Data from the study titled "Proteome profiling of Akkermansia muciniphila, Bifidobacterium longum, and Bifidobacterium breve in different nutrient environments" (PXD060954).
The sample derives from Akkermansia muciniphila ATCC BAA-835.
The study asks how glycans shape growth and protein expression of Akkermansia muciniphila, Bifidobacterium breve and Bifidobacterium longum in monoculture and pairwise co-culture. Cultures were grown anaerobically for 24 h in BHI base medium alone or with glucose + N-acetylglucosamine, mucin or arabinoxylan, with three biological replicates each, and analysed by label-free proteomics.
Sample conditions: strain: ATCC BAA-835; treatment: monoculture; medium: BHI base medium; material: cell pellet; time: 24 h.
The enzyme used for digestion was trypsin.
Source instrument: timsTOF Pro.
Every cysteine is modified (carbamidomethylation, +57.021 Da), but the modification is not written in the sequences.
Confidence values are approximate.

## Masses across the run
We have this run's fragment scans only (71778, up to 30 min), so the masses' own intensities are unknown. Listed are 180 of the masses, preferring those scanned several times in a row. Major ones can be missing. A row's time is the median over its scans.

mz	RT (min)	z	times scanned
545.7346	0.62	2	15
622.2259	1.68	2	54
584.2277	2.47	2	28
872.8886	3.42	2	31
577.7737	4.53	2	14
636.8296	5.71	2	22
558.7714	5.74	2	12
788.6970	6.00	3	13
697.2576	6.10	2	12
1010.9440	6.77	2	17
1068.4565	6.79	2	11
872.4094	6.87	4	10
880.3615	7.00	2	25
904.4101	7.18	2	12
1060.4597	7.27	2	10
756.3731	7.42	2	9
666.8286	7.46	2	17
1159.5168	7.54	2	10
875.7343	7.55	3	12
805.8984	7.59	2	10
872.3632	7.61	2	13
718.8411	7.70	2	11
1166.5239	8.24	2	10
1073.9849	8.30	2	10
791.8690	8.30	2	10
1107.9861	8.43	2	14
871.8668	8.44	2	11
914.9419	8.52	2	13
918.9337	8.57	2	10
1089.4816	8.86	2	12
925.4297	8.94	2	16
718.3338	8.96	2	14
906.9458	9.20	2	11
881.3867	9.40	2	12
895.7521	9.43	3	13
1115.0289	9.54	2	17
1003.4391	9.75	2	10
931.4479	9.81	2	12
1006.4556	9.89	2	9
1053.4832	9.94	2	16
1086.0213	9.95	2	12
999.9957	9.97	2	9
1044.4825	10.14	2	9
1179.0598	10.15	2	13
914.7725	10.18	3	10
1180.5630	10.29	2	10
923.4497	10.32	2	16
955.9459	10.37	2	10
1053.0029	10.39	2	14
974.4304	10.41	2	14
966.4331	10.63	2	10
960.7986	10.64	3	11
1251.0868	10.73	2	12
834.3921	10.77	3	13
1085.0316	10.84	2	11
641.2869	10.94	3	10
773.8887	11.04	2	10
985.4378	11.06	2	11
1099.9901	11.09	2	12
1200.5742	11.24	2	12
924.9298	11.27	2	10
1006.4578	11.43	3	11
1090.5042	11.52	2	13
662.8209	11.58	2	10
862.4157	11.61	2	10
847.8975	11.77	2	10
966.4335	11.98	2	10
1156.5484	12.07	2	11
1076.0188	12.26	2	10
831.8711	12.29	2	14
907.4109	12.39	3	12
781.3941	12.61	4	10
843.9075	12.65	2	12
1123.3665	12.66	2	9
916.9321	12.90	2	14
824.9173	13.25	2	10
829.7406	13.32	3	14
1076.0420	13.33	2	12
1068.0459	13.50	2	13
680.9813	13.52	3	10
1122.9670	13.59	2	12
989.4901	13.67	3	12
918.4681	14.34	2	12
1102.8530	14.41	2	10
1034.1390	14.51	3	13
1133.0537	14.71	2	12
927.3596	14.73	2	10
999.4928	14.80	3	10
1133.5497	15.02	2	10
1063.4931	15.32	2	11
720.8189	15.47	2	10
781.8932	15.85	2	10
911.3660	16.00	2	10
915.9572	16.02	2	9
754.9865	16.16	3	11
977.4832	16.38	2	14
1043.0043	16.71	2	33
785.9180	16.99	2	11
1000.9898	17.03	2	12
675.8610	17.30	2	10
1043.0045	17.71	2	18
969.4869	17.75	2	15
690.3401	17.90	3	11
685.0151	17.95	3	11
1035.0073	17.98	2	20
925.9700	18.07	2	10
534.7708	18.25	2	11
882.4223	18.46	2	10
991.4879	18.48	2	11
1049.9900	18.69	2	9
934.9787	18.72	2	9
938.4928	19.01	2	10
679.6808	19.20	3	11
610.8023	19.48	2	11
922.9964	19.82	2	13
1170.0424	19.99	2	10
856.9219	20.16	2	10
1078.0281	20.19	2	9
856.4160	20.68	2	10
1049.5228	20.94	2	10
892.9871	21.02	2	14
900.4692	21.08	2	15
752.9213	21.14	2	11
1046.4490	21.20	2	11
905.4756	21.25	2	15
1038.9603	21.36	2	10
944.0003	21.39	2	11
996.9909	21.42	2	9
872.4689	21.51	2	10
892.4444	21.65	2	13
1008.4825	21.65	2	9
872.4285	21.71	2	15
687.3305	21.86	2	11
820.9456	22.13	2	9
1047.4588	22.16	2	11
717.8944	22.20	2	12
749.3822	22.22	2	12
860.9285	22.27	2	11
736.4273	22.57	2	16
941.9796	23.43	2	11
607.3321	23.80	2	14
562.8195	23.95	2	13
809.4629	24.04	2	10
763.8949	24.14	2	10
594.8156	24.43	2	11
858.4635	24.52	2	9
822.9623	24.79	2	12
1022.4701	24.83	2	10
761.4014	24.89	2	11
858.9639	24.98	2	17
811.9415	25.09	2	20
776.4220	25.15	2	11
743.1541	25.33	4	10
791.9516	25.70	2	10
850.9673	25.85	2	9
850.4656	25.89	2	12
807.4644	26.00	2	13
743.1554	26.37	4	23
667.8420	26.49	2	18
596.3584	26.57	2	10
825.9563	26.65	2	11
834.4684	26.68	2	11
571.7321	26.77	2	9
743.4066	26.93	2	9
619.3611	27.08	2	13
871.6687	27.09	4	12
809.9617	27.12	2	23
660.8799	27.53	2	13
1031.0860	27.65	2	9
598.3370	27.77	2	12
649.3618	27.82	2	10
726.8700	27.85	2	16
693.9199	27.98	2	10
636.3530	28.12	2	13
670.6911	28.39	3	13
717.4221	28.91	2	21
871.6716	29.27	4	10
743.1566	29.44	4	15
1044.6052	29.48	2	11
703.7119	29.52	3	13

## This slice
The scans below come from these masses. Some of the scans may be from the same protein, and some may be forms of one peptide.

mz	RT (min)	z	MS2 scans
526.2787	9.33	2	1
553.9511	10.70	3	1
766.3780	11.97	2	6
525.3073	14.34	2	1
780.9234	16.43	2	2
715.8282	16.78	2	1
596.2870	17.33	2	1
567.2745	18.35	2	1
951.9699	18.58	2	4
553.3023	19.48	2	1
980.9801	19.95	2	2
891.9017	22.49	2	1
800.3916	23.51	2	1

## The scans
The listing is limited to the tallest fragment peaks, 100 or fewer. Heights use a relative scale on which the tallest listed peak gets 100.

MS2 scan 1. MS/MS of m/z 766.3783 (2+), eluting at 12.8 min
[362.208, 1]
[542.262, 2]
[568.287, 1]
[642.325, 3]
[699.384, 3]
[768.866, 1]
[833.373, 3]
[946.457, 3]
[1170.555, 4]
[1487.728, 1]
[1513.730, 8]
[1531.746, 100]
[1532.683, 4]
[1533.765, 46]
Leading candidate: TFLSHINETQADR
Confidence in the match: high, 90%
Fragment assignments: 362.208 (b3) | 542.262 (y9^2+) | 568.287 (b5-18) | 642.325 (y11^2+) | 699.384 (b6) | 833.373 (y7) | 946.457 (y8) | 1170.555 (y10) | 1531.746 (prec)

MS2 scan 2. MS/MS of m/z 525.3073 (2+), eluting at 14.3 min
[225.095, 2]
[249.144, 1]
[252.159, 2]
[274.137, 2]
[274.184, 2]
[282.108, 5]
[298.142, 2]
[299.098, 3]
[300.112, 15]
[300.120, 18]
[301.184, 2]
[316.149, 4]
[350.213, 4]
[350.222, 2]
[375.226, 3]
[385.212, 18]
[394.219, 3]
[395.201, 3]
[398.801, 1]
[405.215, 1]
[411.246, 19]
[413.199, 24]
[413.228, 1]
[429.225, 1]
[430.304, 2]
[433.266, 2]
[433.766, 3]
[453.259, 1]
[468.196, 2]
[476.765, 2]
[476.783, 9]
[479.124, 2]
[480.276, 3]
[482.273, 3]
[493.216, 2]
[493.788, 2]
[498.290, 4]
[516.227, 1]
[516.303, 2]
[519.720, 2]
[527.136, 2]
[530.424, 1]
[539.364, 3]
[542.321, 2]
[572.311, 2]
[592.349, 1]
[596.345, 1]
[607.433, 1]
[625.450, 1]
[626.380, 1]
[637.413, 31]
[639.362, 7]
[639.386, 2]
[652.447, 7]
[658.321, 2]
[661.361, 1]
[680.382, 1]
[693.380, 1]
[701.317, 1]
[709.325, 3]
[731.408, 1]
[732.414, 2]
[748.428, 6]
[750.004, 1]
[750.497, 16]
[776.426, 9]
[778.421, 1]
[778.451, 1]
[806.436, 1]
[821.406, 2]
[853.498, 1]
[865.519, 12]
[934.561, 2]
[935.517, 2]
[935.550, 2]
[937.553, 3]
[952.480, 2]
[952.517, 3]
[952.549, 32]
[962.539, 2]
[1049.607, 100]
Leading candidate: PSDLIIHVR
Confidence in the match: very high, 99%
Fragment assignments: 274.184 (y2) | 282.108 (b3-18) | 300.120 (b3) | 316.149 (internal SDL) | 394.219 (y3-17) | 411.246 (y3) | 413.199 (b4) | 433.266 (y7^2+) | 433.766 (y7^2+ 13C) | 476.783 (y8^2+) | 516.303 (prec-18^2+) | 637.413 (y5) | 639.362 (b6) | 748.428 (a7) | 750.497 (y6) | 776.426 (b7) | 865.519 (y7) | 934.561 (y8-18) | 935.517 (y8-17) | 952.549 (y8) | 1049.607 (prec)

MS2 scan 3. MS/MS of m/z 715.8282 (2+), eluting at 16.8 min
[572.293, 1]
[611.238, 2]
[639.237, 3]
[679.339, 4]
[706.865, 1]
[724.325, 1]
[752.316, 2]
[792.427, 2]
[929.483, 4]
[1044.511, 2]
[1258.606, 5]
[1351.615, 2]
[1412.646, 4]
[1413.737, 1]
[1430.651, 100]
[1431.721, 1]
Leading candidate: GDDVDHLEFLDR
Confidence in the match: very high, 99%
Fragment assignments: 572.293 (y9^2+) | 611.238 (a6) | 639.237 (b6) | 679.339 (y5) | 724.325 (a7) | 752.316 (b7) | 792.427 (y6) | 929.483 (y7) | 1044.511 (y8) | 1258.606 (y10) | 1430.651 (prec)

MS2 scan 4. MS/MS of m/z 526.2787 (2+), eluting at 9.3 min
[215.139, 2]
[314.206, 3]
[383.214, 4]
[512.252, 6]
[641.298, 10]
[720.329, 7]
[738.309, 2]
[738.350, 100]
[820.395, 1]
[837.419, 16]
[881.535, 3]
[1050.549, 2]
Leading candidate: TLVPEEAHR
Confidence in the match: very high, 99%
Fragment assignments: 215.139 (b2) | 314.206 (b3) | 383.214 (y3) | 512.252 (y4) | 641.298 (y5) | 738.350 (y6) | 820.395 (y7-17) | 837.419 (y7)

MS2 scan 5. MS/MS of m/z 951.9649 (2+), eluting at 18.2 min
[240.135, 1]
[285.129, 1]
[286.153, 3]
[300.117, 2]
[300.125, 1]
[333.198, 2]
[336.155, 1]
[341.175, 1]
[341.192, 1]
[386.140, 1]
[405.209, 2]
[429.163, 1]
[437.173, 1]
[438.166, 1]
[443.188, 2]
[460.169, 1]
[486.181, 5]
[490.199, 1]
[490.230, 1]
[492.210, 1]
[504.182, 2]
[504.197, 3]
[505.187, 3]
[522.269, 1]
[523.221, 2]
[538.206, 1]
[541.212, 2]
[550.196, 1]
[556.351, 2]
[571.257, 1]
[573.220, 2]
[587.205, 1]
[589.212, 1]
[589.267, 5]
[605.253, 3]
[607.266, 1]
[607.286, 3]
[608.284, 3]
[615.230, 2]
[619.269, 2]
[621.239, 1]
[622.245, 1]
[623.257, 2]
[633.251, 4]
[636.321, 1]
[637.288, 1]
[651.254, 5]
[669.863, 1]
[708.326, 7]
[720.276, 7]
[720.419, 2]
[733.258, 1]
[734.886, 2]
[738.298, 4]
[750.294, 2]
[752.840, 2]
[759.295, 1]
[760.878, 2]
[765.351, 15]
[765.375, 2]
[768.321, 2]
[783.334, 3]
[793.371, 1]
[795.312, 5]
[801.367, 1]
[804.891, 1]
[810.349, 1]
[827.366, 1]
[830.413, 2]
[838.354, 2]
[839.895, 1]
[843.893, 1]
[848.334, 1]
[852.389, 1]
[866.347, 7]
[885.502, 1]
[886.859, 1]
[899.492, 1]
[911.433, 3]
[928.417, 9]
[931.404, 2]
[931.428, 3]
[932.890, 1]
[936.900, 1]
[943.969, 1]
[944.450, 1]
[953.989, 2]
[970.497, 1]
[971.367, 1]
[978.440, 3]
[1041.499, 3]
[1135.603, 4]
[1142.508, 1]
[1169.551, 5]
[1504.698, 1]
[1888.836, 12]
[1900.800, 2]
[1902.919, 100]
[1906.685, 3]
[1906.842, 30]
Leading candidate: no reliable match

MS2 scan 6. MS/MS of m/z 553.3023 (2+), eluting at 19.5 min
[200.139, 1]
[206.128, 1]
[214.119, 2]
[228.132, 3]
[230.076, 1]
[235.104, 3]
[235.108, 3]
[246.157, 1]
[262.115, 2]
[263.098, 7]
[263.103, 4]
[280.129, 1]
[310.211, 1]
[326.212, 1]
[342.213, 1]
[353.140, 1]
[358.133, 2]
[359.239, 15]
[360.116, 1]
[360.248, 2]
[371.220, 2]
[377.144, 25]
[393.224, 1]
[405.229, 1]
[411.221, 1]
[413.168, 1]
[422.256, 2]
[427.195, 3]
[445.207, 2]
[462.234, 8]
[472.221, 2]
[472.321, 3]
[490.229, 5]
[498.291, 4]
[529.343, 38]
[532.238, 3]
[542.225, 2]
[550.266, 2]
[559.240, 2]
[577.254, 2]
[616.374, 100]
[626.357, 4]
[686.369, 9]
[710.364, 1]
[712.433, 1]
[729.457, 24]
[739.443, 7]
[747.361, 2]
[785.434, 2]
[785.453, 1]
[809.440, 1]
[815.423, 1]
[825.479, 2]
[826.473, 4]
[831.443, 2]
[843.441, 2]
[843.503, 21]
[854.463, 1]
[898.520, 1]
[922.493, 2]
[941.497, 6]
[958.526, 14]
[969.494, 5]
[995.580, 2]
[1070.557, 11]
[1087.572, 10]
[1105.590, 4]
Leading candidate: FDNLSGLLAR
Confidence in the match: very high, 99%
Fragment assignments: 200.139 (internal NL-28) | 228.132 (internal NL) | 230.076 (internal DN) | 235.108 (a2) | 246.157 (y2) | 263.103 (b2) | 342.213 (y3-17) | 359.239 (y3) | 360.116 (b3-17) | 377.144 (b3) | 422.256 (y8^2+) | 462.234 (a4) | 472.221 (b4-18) | 472.321 (y4) | 490.229 (b4) | 529.343 (y5) | 577.254 (b5) | 616.374 (y6) | 712.433 (y7-17) | 729.457 (y7) | 747.361 (b7) | 826.473 (y8-17) | 843.503 (y8) | 941.497 (y9-17) | 958.526 (y9) | 1105.590 (prec)

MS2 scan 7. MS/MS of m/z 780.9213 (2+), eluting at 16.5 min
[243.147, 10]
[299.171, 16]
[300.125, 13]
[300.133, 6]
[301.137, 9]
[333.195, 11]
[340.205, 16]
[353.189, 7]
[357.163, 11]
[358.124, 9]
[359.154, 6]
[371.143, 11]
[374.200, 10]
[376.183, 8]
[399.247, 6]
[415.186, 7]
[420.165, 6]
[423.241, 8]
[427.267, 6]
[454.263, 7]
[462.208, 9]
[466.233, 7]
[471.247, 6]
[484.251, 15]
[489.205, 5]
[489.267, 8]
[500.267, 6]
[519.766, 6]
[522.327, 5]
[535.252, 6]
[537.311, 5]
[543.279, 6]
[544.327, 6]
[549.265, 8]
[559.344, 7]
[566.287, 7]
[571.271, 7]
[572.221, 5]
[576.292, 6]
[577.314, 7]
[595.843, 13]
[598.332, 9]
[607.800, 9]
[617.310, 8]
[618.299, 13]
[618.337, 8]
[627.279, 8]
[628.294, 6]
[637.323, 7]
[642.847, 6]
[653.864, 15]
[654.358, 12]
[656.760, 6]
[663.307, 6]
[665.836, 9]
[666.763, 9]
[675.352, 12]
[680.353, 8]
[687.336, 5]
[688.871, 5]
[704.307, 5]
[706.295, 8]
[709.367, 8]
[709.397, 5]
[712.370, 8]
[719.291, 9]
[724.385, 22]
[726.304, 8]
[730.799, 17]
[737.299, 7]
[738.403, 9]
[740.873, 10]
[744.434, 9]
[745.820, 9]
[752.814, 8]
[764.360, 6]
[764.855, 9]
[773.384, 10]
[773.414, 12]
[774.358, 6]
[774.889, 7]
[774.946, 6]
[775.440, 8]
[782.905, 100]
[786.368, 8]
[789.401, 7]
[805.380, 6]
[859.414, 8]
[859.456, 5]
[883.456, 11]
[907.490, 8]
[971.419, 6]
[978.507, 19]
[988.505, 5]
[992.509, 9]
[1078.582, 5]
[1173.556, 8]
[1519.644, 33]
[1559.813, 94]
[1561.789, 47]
Leading candidate: LANGQVAQAADVLYK
Confidence in the match: moderate, 80%
Fragment assignments: 299.171 (b3) | 466.233 (b5-18) | 484.251 (b5) | 522.327 (y4) | 566.287 (b6-17) | 637.323 (b7-17) | 654.358 (b7) | 680.353 (y13-17^2+) | 688.871 (y13^2+) | 724.385 (y14^2+) | 907.490 (y8)

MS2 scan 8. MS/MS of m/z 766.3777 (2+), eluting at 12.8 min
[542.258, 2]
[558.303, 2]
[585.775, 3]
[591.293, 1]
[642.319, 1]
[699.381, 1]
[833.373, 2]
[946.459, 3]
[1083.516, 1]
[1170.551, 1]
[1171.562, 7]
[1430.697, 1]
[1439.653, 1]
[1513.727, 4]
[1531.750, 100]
Same precursor as scan 1 and at about the same time. The peaks in common include that scan's b6, y7, y8, y9^2+, y10 and y11^2+.
Leading candidate: TFLSHINETQADR
Confidence in the match: very high, 99%
Fragment assignments: 542.258 (y9^2+) | 585.775 (y10^2+) | 642.319 (y11^2+) | 699.381 (b6) | 833.373 (y7) | 946.459 (y8) | 1083.516 (y9) | 1170.551 (y10) | 1171.562 (b10) | 1430.697 (y12) | 1531.750 (prec)

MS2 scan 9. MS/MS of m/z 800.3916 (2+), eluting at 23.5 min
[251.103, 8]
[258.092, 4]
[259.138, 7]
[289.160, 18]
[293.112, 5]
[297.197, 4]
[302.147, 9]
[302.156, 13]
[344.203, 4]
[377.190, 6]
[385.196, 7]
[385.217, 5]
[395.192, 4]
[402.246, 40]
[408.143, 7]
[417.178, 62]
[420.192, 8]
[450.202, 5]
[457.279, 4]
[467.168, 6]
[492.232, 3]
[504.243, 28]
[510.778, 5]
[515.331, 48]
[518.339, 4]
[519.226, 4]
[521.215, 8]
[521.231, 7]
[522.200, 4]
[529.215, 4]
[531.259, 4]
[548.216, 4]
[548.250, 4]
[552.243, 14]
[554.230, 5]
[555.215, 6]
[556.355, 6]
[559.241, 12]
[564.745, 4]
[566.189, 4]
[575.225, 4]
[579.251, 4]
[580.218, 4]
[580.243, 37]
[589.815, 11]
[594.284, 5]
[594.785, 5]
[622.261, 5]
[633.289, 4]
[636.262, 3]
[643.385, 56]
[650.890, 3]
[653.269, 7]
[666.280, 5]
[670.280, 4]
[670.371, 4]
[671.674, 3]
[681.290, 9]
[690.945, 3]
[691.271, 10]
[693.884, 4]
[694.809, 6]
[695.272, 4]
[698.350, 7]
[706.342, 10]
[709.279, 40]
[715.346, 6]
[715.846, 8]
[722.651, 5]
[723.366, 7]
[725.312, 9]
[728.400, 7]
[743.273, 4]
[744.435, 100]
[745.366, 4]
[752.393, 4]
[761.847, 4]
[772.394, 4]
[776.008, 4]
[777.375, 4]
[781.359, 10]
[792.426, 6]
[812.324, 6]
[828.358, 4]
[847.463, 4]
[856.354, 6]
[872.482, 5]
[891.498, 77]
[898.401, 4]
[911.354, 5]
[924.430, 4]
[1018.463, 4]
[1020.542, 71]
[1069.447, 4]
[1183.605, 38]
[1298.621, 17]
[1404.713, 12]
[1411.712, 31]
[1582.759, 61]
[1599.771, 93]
Leading candidate: GMLDYEFTQLINR
Confidence in the match: very high, 99%
Fragment assignments: 289.160 (y2) | 293.112 (internal YE) | 302.156 (b3) | 385.217 (y3-17) | 402.246 (y3) | 417.178 (b4) | 510.778 (y8^2+) | 515.331 (y4) | 552.243 (a5) | 580.243 (b5) | 643.385 (y5) | 681.290 (a6) | 691.271 (b6-18) | 709.279 (b6) | 744.435 (y6) | 828.358 (a7) | 856.354 (b7) | 891.498 (y7) | 1020.542 (y8) | 1183.605 (y9) | 1298.621 (y10) | 1411.712 (y11) | 1599.771 (prec)

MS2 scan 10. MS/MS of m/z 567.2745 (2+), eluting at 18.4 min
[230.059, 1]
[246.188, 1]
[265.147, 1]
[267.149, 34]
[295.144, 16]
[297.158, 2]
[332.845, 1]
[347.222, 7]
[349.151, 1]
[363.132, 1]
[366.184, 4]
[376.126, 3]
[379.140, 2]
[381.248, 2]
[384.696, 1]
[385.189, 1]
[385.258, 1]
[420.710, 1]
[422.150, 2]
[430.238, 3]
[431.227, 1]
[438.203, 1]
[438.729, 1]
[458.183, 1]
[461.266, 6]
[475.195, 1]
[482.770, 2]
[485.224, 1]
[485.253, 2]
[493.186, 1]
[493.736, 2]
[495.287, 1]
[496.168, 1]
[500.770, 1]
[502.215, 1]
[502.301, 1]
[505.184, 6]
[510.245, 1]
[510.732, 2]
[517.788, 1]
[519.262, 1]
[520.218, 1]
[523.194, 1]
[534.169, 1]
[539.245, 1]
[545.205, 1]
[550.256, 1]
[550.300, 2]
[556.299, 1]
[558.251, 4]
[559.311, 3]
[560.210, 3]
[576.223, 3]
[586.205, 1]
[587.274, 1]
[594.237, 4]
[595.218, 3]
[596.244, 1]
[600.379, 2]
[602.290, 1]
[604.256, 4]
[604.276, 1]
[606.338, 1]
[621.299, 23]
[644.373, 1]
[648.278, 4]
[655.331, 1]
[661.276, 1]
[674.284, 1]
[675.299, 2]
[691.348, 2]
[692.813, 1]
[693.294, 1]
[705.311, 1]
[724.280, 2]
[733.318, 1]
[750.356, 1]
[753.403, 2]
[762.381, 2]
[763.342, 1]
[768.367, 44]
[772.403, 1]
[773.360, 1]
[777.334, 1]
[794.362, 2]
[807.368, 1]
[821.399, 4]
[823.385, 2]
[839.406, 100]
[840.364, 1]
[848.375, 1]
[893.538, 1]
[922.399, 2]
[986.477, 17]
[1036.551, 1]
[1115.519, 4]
Leading candidate: FFAFCNTVK
Confidence in the match: very high, 99%
Fragment assignments: 267.149 (a2) | 295.144 (b2) | 347.222 (y3) | 366.184 (b3) | 376.126 (internal CNT) | 379.140 (internal AFC) | 384.696 (y6^2+) | 422.150 (internal FCN) | 461.266 (y4) | 475.195 (internal CNTV) | 485.224 (y8-17^2+) | 493.186 (internal AFCN) | 493.736 (y8^2+) | 523.194 (internal FCNT) | 604.276 (y5-17) | 621.299 (y5) | 750.356 (y6-18) | 768.367 (y6) | 821.399 (y7-18) | 839.406 (y7) | 986.477 (y8)

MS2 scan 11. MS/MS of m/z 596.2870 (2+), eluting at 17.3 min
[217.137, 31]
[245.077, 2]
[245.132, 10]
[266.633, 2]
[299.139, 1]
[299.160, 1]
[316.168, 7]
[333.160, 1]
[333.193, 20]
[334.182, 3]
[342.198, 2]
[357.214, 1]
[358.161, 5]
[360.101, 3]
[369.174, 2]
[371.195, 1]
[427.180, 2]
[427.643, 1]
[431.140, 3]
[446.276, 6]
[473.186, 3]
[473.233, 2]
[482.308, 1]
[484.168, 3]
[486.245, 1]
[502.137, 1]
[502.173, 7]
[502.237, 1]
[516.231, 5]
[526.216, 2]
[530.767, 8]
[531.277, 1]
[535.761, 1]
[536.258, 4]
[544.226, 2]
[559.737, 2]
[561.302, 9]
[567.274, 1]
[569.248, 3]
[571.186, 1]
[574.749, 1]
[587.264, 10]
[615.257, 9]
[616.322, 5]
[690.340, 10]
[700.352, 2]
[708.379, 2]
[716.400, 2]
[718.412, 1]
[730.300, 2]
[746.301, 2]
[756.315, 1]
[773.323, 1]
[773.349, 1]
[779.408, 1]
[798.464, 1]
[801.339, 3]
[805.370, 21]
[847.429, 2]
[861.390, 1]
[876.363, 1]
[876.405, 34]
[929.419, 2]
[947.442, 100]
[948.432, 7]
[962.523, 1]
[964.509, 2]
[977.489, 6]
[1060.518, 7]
Leading candidate: MIAADEDIWK
Confidence in the match: very high, 99%
Fragment assignments: 217.137 (a2) | 245.077 (internal DE) | 245.132 (b2) | 316.168 (b3) | 333.193 (y2) | 358.161 (internal EDI) | 360.101 (internal DED) | 431.140 (internal ADED) | 446.276 (y3) | 473.186 (internal DEDI) | 502.237 (b5) | 530.767 (y9^2+) | 561.302 (y4) | 690.340 (y5) | 746.301 (b7) | 805.370 (y6) | 876.405 (y7) | 947.442 (y8) | 1060.518 (y9)

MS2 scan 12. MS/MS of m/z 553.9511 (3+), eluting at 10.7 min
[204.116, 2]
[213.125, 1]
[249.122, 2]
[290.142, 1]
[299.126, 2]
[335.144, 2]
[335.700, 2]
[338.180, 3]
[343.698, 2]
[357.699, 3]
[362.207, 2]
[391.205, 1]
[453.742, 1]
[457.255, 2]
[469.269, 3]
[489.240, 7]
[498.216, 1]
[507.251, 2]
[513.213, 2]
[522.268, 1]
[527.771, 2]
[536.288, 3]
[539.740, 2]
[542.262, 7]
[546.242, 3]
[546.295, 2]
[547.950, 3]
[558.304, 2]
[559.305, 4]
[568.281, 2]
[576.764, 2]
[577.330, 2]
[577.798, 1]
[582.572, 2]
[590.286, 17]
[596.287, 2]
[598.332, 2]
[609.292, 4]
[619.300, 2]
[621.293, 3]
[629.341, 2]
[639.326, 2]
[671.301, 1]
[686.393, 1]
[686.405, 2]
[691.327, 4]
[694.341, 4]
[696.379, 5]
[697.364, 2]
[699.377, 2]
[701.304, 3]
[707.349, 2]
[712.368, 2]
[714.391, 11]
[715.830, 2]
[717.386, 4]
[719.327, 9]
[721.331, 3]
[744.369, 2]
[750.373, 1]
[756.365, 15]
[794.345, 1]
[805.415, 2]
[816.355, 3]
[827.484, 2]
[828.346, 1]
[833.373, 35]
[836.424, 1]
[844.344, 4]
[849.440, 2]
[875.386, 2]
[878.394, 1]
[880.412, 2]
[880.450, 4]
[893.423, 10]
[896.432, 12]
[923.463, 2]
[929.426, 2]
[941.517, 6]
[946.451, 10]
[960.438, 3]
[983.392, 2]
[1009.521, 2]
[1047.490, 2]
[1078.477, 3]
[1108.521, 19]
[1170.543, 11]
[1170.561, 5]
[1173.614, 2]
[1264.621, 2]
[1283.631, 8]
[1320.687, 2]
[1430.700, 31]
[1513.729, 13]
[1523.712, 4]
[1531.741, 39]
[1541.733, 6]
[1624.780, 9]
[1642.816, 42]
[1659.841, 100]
Relative to scan 1, this peptide measures about 128.09 Da heavier. Shared peaks include scan 1's y7, y8, y9^2+ and y10. Shifted by that mass: scan 1's b6 to 827.484 (b7 here).
Leading candidate: KTFLSHINETQADR
Confidence in the match: very high, 99%
Fragment assignments: 213.125 (b2-17) | 290.142 (y2) | 338.180 (internal LSH) | 357.699 (b6^2+) | 362.207 (internal TFL) | 489.240 (y4) | 542.262 (y9^2+) | 547.950 (prec-18^3+) | 576.764 (y10-18^2+) | 577.330 (b5) | 577.798 (b10-17^2+) | 590.286 (y5) | 686.393 (a6) | 696.379 (b6-18) | 697.364 (b6-17) | 707.349 (y12-17^2+) | 714.391 (b6) | 719.327 (y6) | 816.355 (y7-17) | 827.484 (b7) | 833.373 (y7) | 929.426 (y8-17) | 941.517 (b8) | 946.451 (y8) | 1170.543 (y10) | 1283.631 (y11) | 1430.700 (y12) | 1513.729 (y13-18) | 1531.741 (y13) | 1659.841 (prec)

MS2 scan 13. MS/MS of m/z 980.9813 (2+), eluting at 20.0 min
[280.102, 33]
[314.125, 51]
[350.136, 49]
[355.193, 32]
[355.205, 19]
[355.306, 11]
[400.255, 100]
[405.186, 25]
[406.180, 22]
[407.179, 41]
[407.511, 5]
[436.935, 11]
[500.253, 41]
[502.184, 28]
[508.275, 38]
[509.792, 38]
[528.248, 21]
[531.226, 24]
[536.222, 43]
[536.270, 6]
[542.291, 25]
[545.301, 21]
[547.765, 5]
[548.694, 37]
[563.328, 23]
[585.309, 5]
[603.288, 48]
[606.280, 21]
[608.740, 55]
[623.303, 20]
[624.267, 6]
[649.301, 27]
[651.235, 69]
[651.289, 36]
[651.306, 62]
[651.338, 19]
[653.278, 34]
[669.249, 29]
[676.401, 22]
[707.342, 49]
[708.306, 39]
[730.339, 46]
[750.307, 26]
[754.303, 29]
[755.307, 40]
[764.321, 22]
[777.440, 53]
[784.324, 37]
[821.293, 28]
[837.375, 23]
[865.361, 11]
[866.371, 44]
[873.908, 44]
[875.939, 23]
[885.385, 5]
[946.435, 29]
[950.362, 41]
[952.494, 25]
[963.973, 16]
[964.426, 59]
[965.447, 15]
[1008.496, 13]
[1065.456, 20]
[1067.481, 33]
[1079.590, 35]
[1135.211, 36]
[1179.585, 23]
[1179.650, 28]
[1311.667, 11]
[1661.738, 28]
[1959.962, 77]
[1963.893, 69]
Leading candidate: TISAYDMTVSDTLYGPVK
Confidence in the match: high, 90%
Fragment assignments: 355.193 (b4-18) | 400.255 (y4) | 508.275 (a5) | 536.270 (b5) | 563.328 (y5) | 623.303 (a6) | 651.306 (b6) | 676.401 (y6) | 764.321 (b7-18) | 777.440 (y7) | 865.361 (b8-18) | 873.908 (y16^2+) | 964.426 (b9-18)

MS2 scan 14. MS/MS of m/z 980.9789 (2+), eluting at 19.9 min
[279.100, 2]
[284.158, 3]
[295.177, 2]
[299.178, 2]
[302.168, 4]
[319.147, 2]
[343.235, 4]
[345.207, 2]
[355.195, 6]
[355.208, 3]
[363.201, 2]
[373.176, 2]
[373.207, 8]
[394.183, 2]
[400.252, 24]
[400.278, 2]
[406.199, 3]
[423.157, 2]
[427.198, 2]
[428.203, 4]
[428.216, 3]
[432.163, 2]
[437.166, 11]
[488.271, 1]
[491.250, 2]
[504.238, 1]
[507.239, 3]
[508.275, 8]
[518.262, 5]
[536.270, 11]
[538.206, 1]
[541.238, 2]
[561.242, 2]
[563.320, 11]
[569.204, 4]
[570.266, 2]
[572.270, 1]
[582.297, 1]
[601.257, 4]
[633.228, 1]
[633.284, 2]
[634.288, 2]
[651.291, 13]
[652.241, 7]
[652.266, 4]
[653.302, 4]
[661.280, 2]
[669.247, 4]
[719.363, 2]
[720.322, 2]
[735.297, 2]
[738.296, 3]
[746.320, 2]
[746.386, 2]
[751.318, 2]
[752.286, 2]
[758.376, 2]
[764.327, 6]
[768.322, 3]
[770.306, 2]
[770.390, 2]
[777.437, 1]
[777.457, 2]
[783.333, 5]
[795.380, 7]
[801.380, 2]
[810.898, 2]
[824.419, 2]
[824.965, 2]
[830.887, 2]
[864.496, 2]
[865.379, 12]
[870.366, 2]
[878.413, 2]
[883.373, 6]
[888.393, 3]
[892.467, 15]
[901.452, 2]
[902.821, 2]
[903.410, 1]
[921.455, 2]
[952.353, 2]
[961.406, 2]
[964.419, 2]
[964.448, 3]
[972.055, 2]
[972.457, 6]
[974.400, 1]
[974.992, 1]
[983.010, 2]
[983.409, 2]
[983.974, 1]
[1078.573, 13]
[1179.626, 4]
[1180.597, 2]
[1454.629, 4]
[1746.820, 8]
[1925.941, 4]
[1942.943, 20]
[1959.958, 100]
Same precursor as scan 13 and at about the same time. Shared peaks include that scan's b5, b6, y4, y5 and y7.
Leading candidate: TISAYDMTVSDTLYGPVK
Confidence in the match: very high, 99%
Fragment assignments: 284.158 (b3-18) | 302.168 (b3) | 343.235 (y3) | 355.195 (b4-18) | 373.207 (b4) | 400.252 (y4) | 437.166 (internal SAYD) | 508.275 (a5) | 518.262 (b5-18) | 536.270 (b5) | 563.320 (y5) | 633.284 (b6-18) | 651.291 (b6) | 764.327 (b7-18) | 777.457 (y7) | 865.379 (b8-18) | 883.373 (b8) | 892.467 (y8) | 921.455 (y17-18^2+) | 964.448 (b9-18) | 972.457 (prec-17^2+) | 1078.573 (y10) | 1179.626 (y11) | 1746.820 (y16)

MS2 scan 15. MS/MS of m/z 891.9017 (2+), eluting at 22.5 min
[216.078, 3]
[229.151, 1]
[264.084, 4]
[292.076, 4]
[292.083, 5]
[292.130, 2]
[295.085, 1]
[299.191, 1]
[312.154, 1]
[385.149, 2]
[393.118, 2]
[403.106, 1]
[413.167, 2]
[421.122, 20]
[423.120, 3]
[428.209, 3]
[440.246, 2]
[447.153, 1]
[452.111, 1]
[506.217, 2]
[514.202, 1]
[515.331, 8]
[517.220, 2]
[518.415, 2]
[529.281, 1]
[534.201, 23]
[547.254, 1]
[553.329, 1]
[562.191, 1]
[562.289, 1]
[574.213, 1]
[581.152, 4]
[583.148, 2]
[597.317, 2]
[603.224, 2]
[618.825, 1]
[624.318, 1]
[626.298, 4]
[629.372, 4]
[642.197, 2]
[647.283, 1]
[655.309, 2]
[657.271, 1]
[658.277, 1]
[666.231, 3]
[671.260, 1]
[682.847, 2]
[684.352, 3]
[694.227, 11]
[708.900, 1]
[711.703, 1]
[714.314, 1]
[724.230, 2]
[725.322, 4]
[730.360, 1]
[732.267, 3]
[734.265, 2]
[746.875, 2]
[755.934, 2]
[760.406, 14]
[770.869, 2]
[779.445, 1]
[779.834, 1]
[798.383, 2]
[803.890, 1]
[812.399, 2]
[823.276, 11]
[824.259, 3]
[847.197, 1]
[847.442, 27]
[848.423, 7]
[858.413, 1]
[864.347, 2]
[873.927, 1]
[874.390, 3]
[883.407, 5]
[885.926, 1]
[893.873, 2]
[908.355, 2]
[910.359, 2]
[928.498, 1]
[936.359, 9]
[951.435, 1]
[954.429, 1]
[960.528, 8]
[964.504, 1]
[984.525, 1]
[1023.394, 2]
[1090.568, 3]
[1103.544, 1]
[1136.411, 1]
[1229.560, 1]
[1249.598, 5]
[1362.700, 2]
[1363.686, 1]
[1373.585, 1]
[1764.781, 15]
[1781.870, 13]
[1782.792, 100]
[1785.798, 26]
Leading candidate: CMEICEISMNNLLR
Confidence in the match: very high, 99%
Fragment assignments: 264.084 (a2) | 292.076 (b2) | 403.106 (b3-18) | 421.122 (b3) | 515.331 (y4) | 534.201 (b4) | 629.372 (y5) | 694.227 (b5) | 760.406 (y6) | 823.276 (b6) | 847.442 (y7) | 936.359 (b7) | 960.528 (y8) | 1023.394 (b8) | 1136.411 (b9-18) | 1249.598 (y10) | 1362.700 (y11) | 1782.792 (prec)

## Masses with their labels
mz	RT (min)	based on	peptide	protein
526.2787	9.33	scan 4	TLVPEEAHR	Nicotinate-nucleotide adenylyltransferase (B2UPQ5)
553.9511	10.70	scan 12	KTFLSHINETQADR	Nicotinate-nucleotide adenylyltransferase (B2UPQ5)
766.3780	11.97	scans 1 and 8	TFLSHINETQADR	Nicotinate-nucleotide adenylyltransferase (B2UPQ5)
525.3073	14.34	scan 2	PSDLIIHVR	Nicotinate-nucleotide adenylyltransferase (B2UPQ5)
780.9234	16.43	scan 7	LANGQVAQAADVLYK (uncertain)	Nicotinate-nucleotide adenylyltransferase (B2UPQ5), if the peptide is right
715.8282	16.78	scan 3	GDDVDHLEFLDR	Nicotinate-nucleotide adenylyltransferase (B2UPQ5)
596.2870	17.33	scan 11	MIAADEDIWK	Nicotinate-nucleotide adenylyltransferase (B2UPQ5)
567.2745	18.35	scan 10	FFAFCNTVK	Nicotinate-nucleotide adenylyltransferase (B2UPQ5)
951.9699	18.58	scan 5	unknown	-
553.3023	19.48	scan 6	FDNLSGLLAR	Nicotinate-nucleotide adenylyltransferase (B2UPQ5)
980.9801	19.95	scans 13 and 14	TISAYDMTVSDTLYGPVK	Nicotinate-nucleotide adenylyltransferase (B2UPQ5)
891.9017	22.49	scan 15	CMEICEISMNNLLR	Nicotinate-nucleotide adenylyltransferase (B2UPQ5)
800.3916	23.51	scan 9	GMLDYEFTQLINR	Nicotinate-nucleotide adenylyltransferase (B2UPQ5)

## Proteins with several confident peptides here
- Scans 1, 2, 3, 4, 6, 8, 9, 10, 11, 12, 13, 14 and 15: 11 peptides of Nicotinate-nucleotide adenylyltransferase (Amuc_2124, B2UPQ5). These scans cover residues 52-69, 79-91, 102-110, 136-144, 267-306, 325-334 and 438-456 of its 462 residues. Scan 7 may belong here too.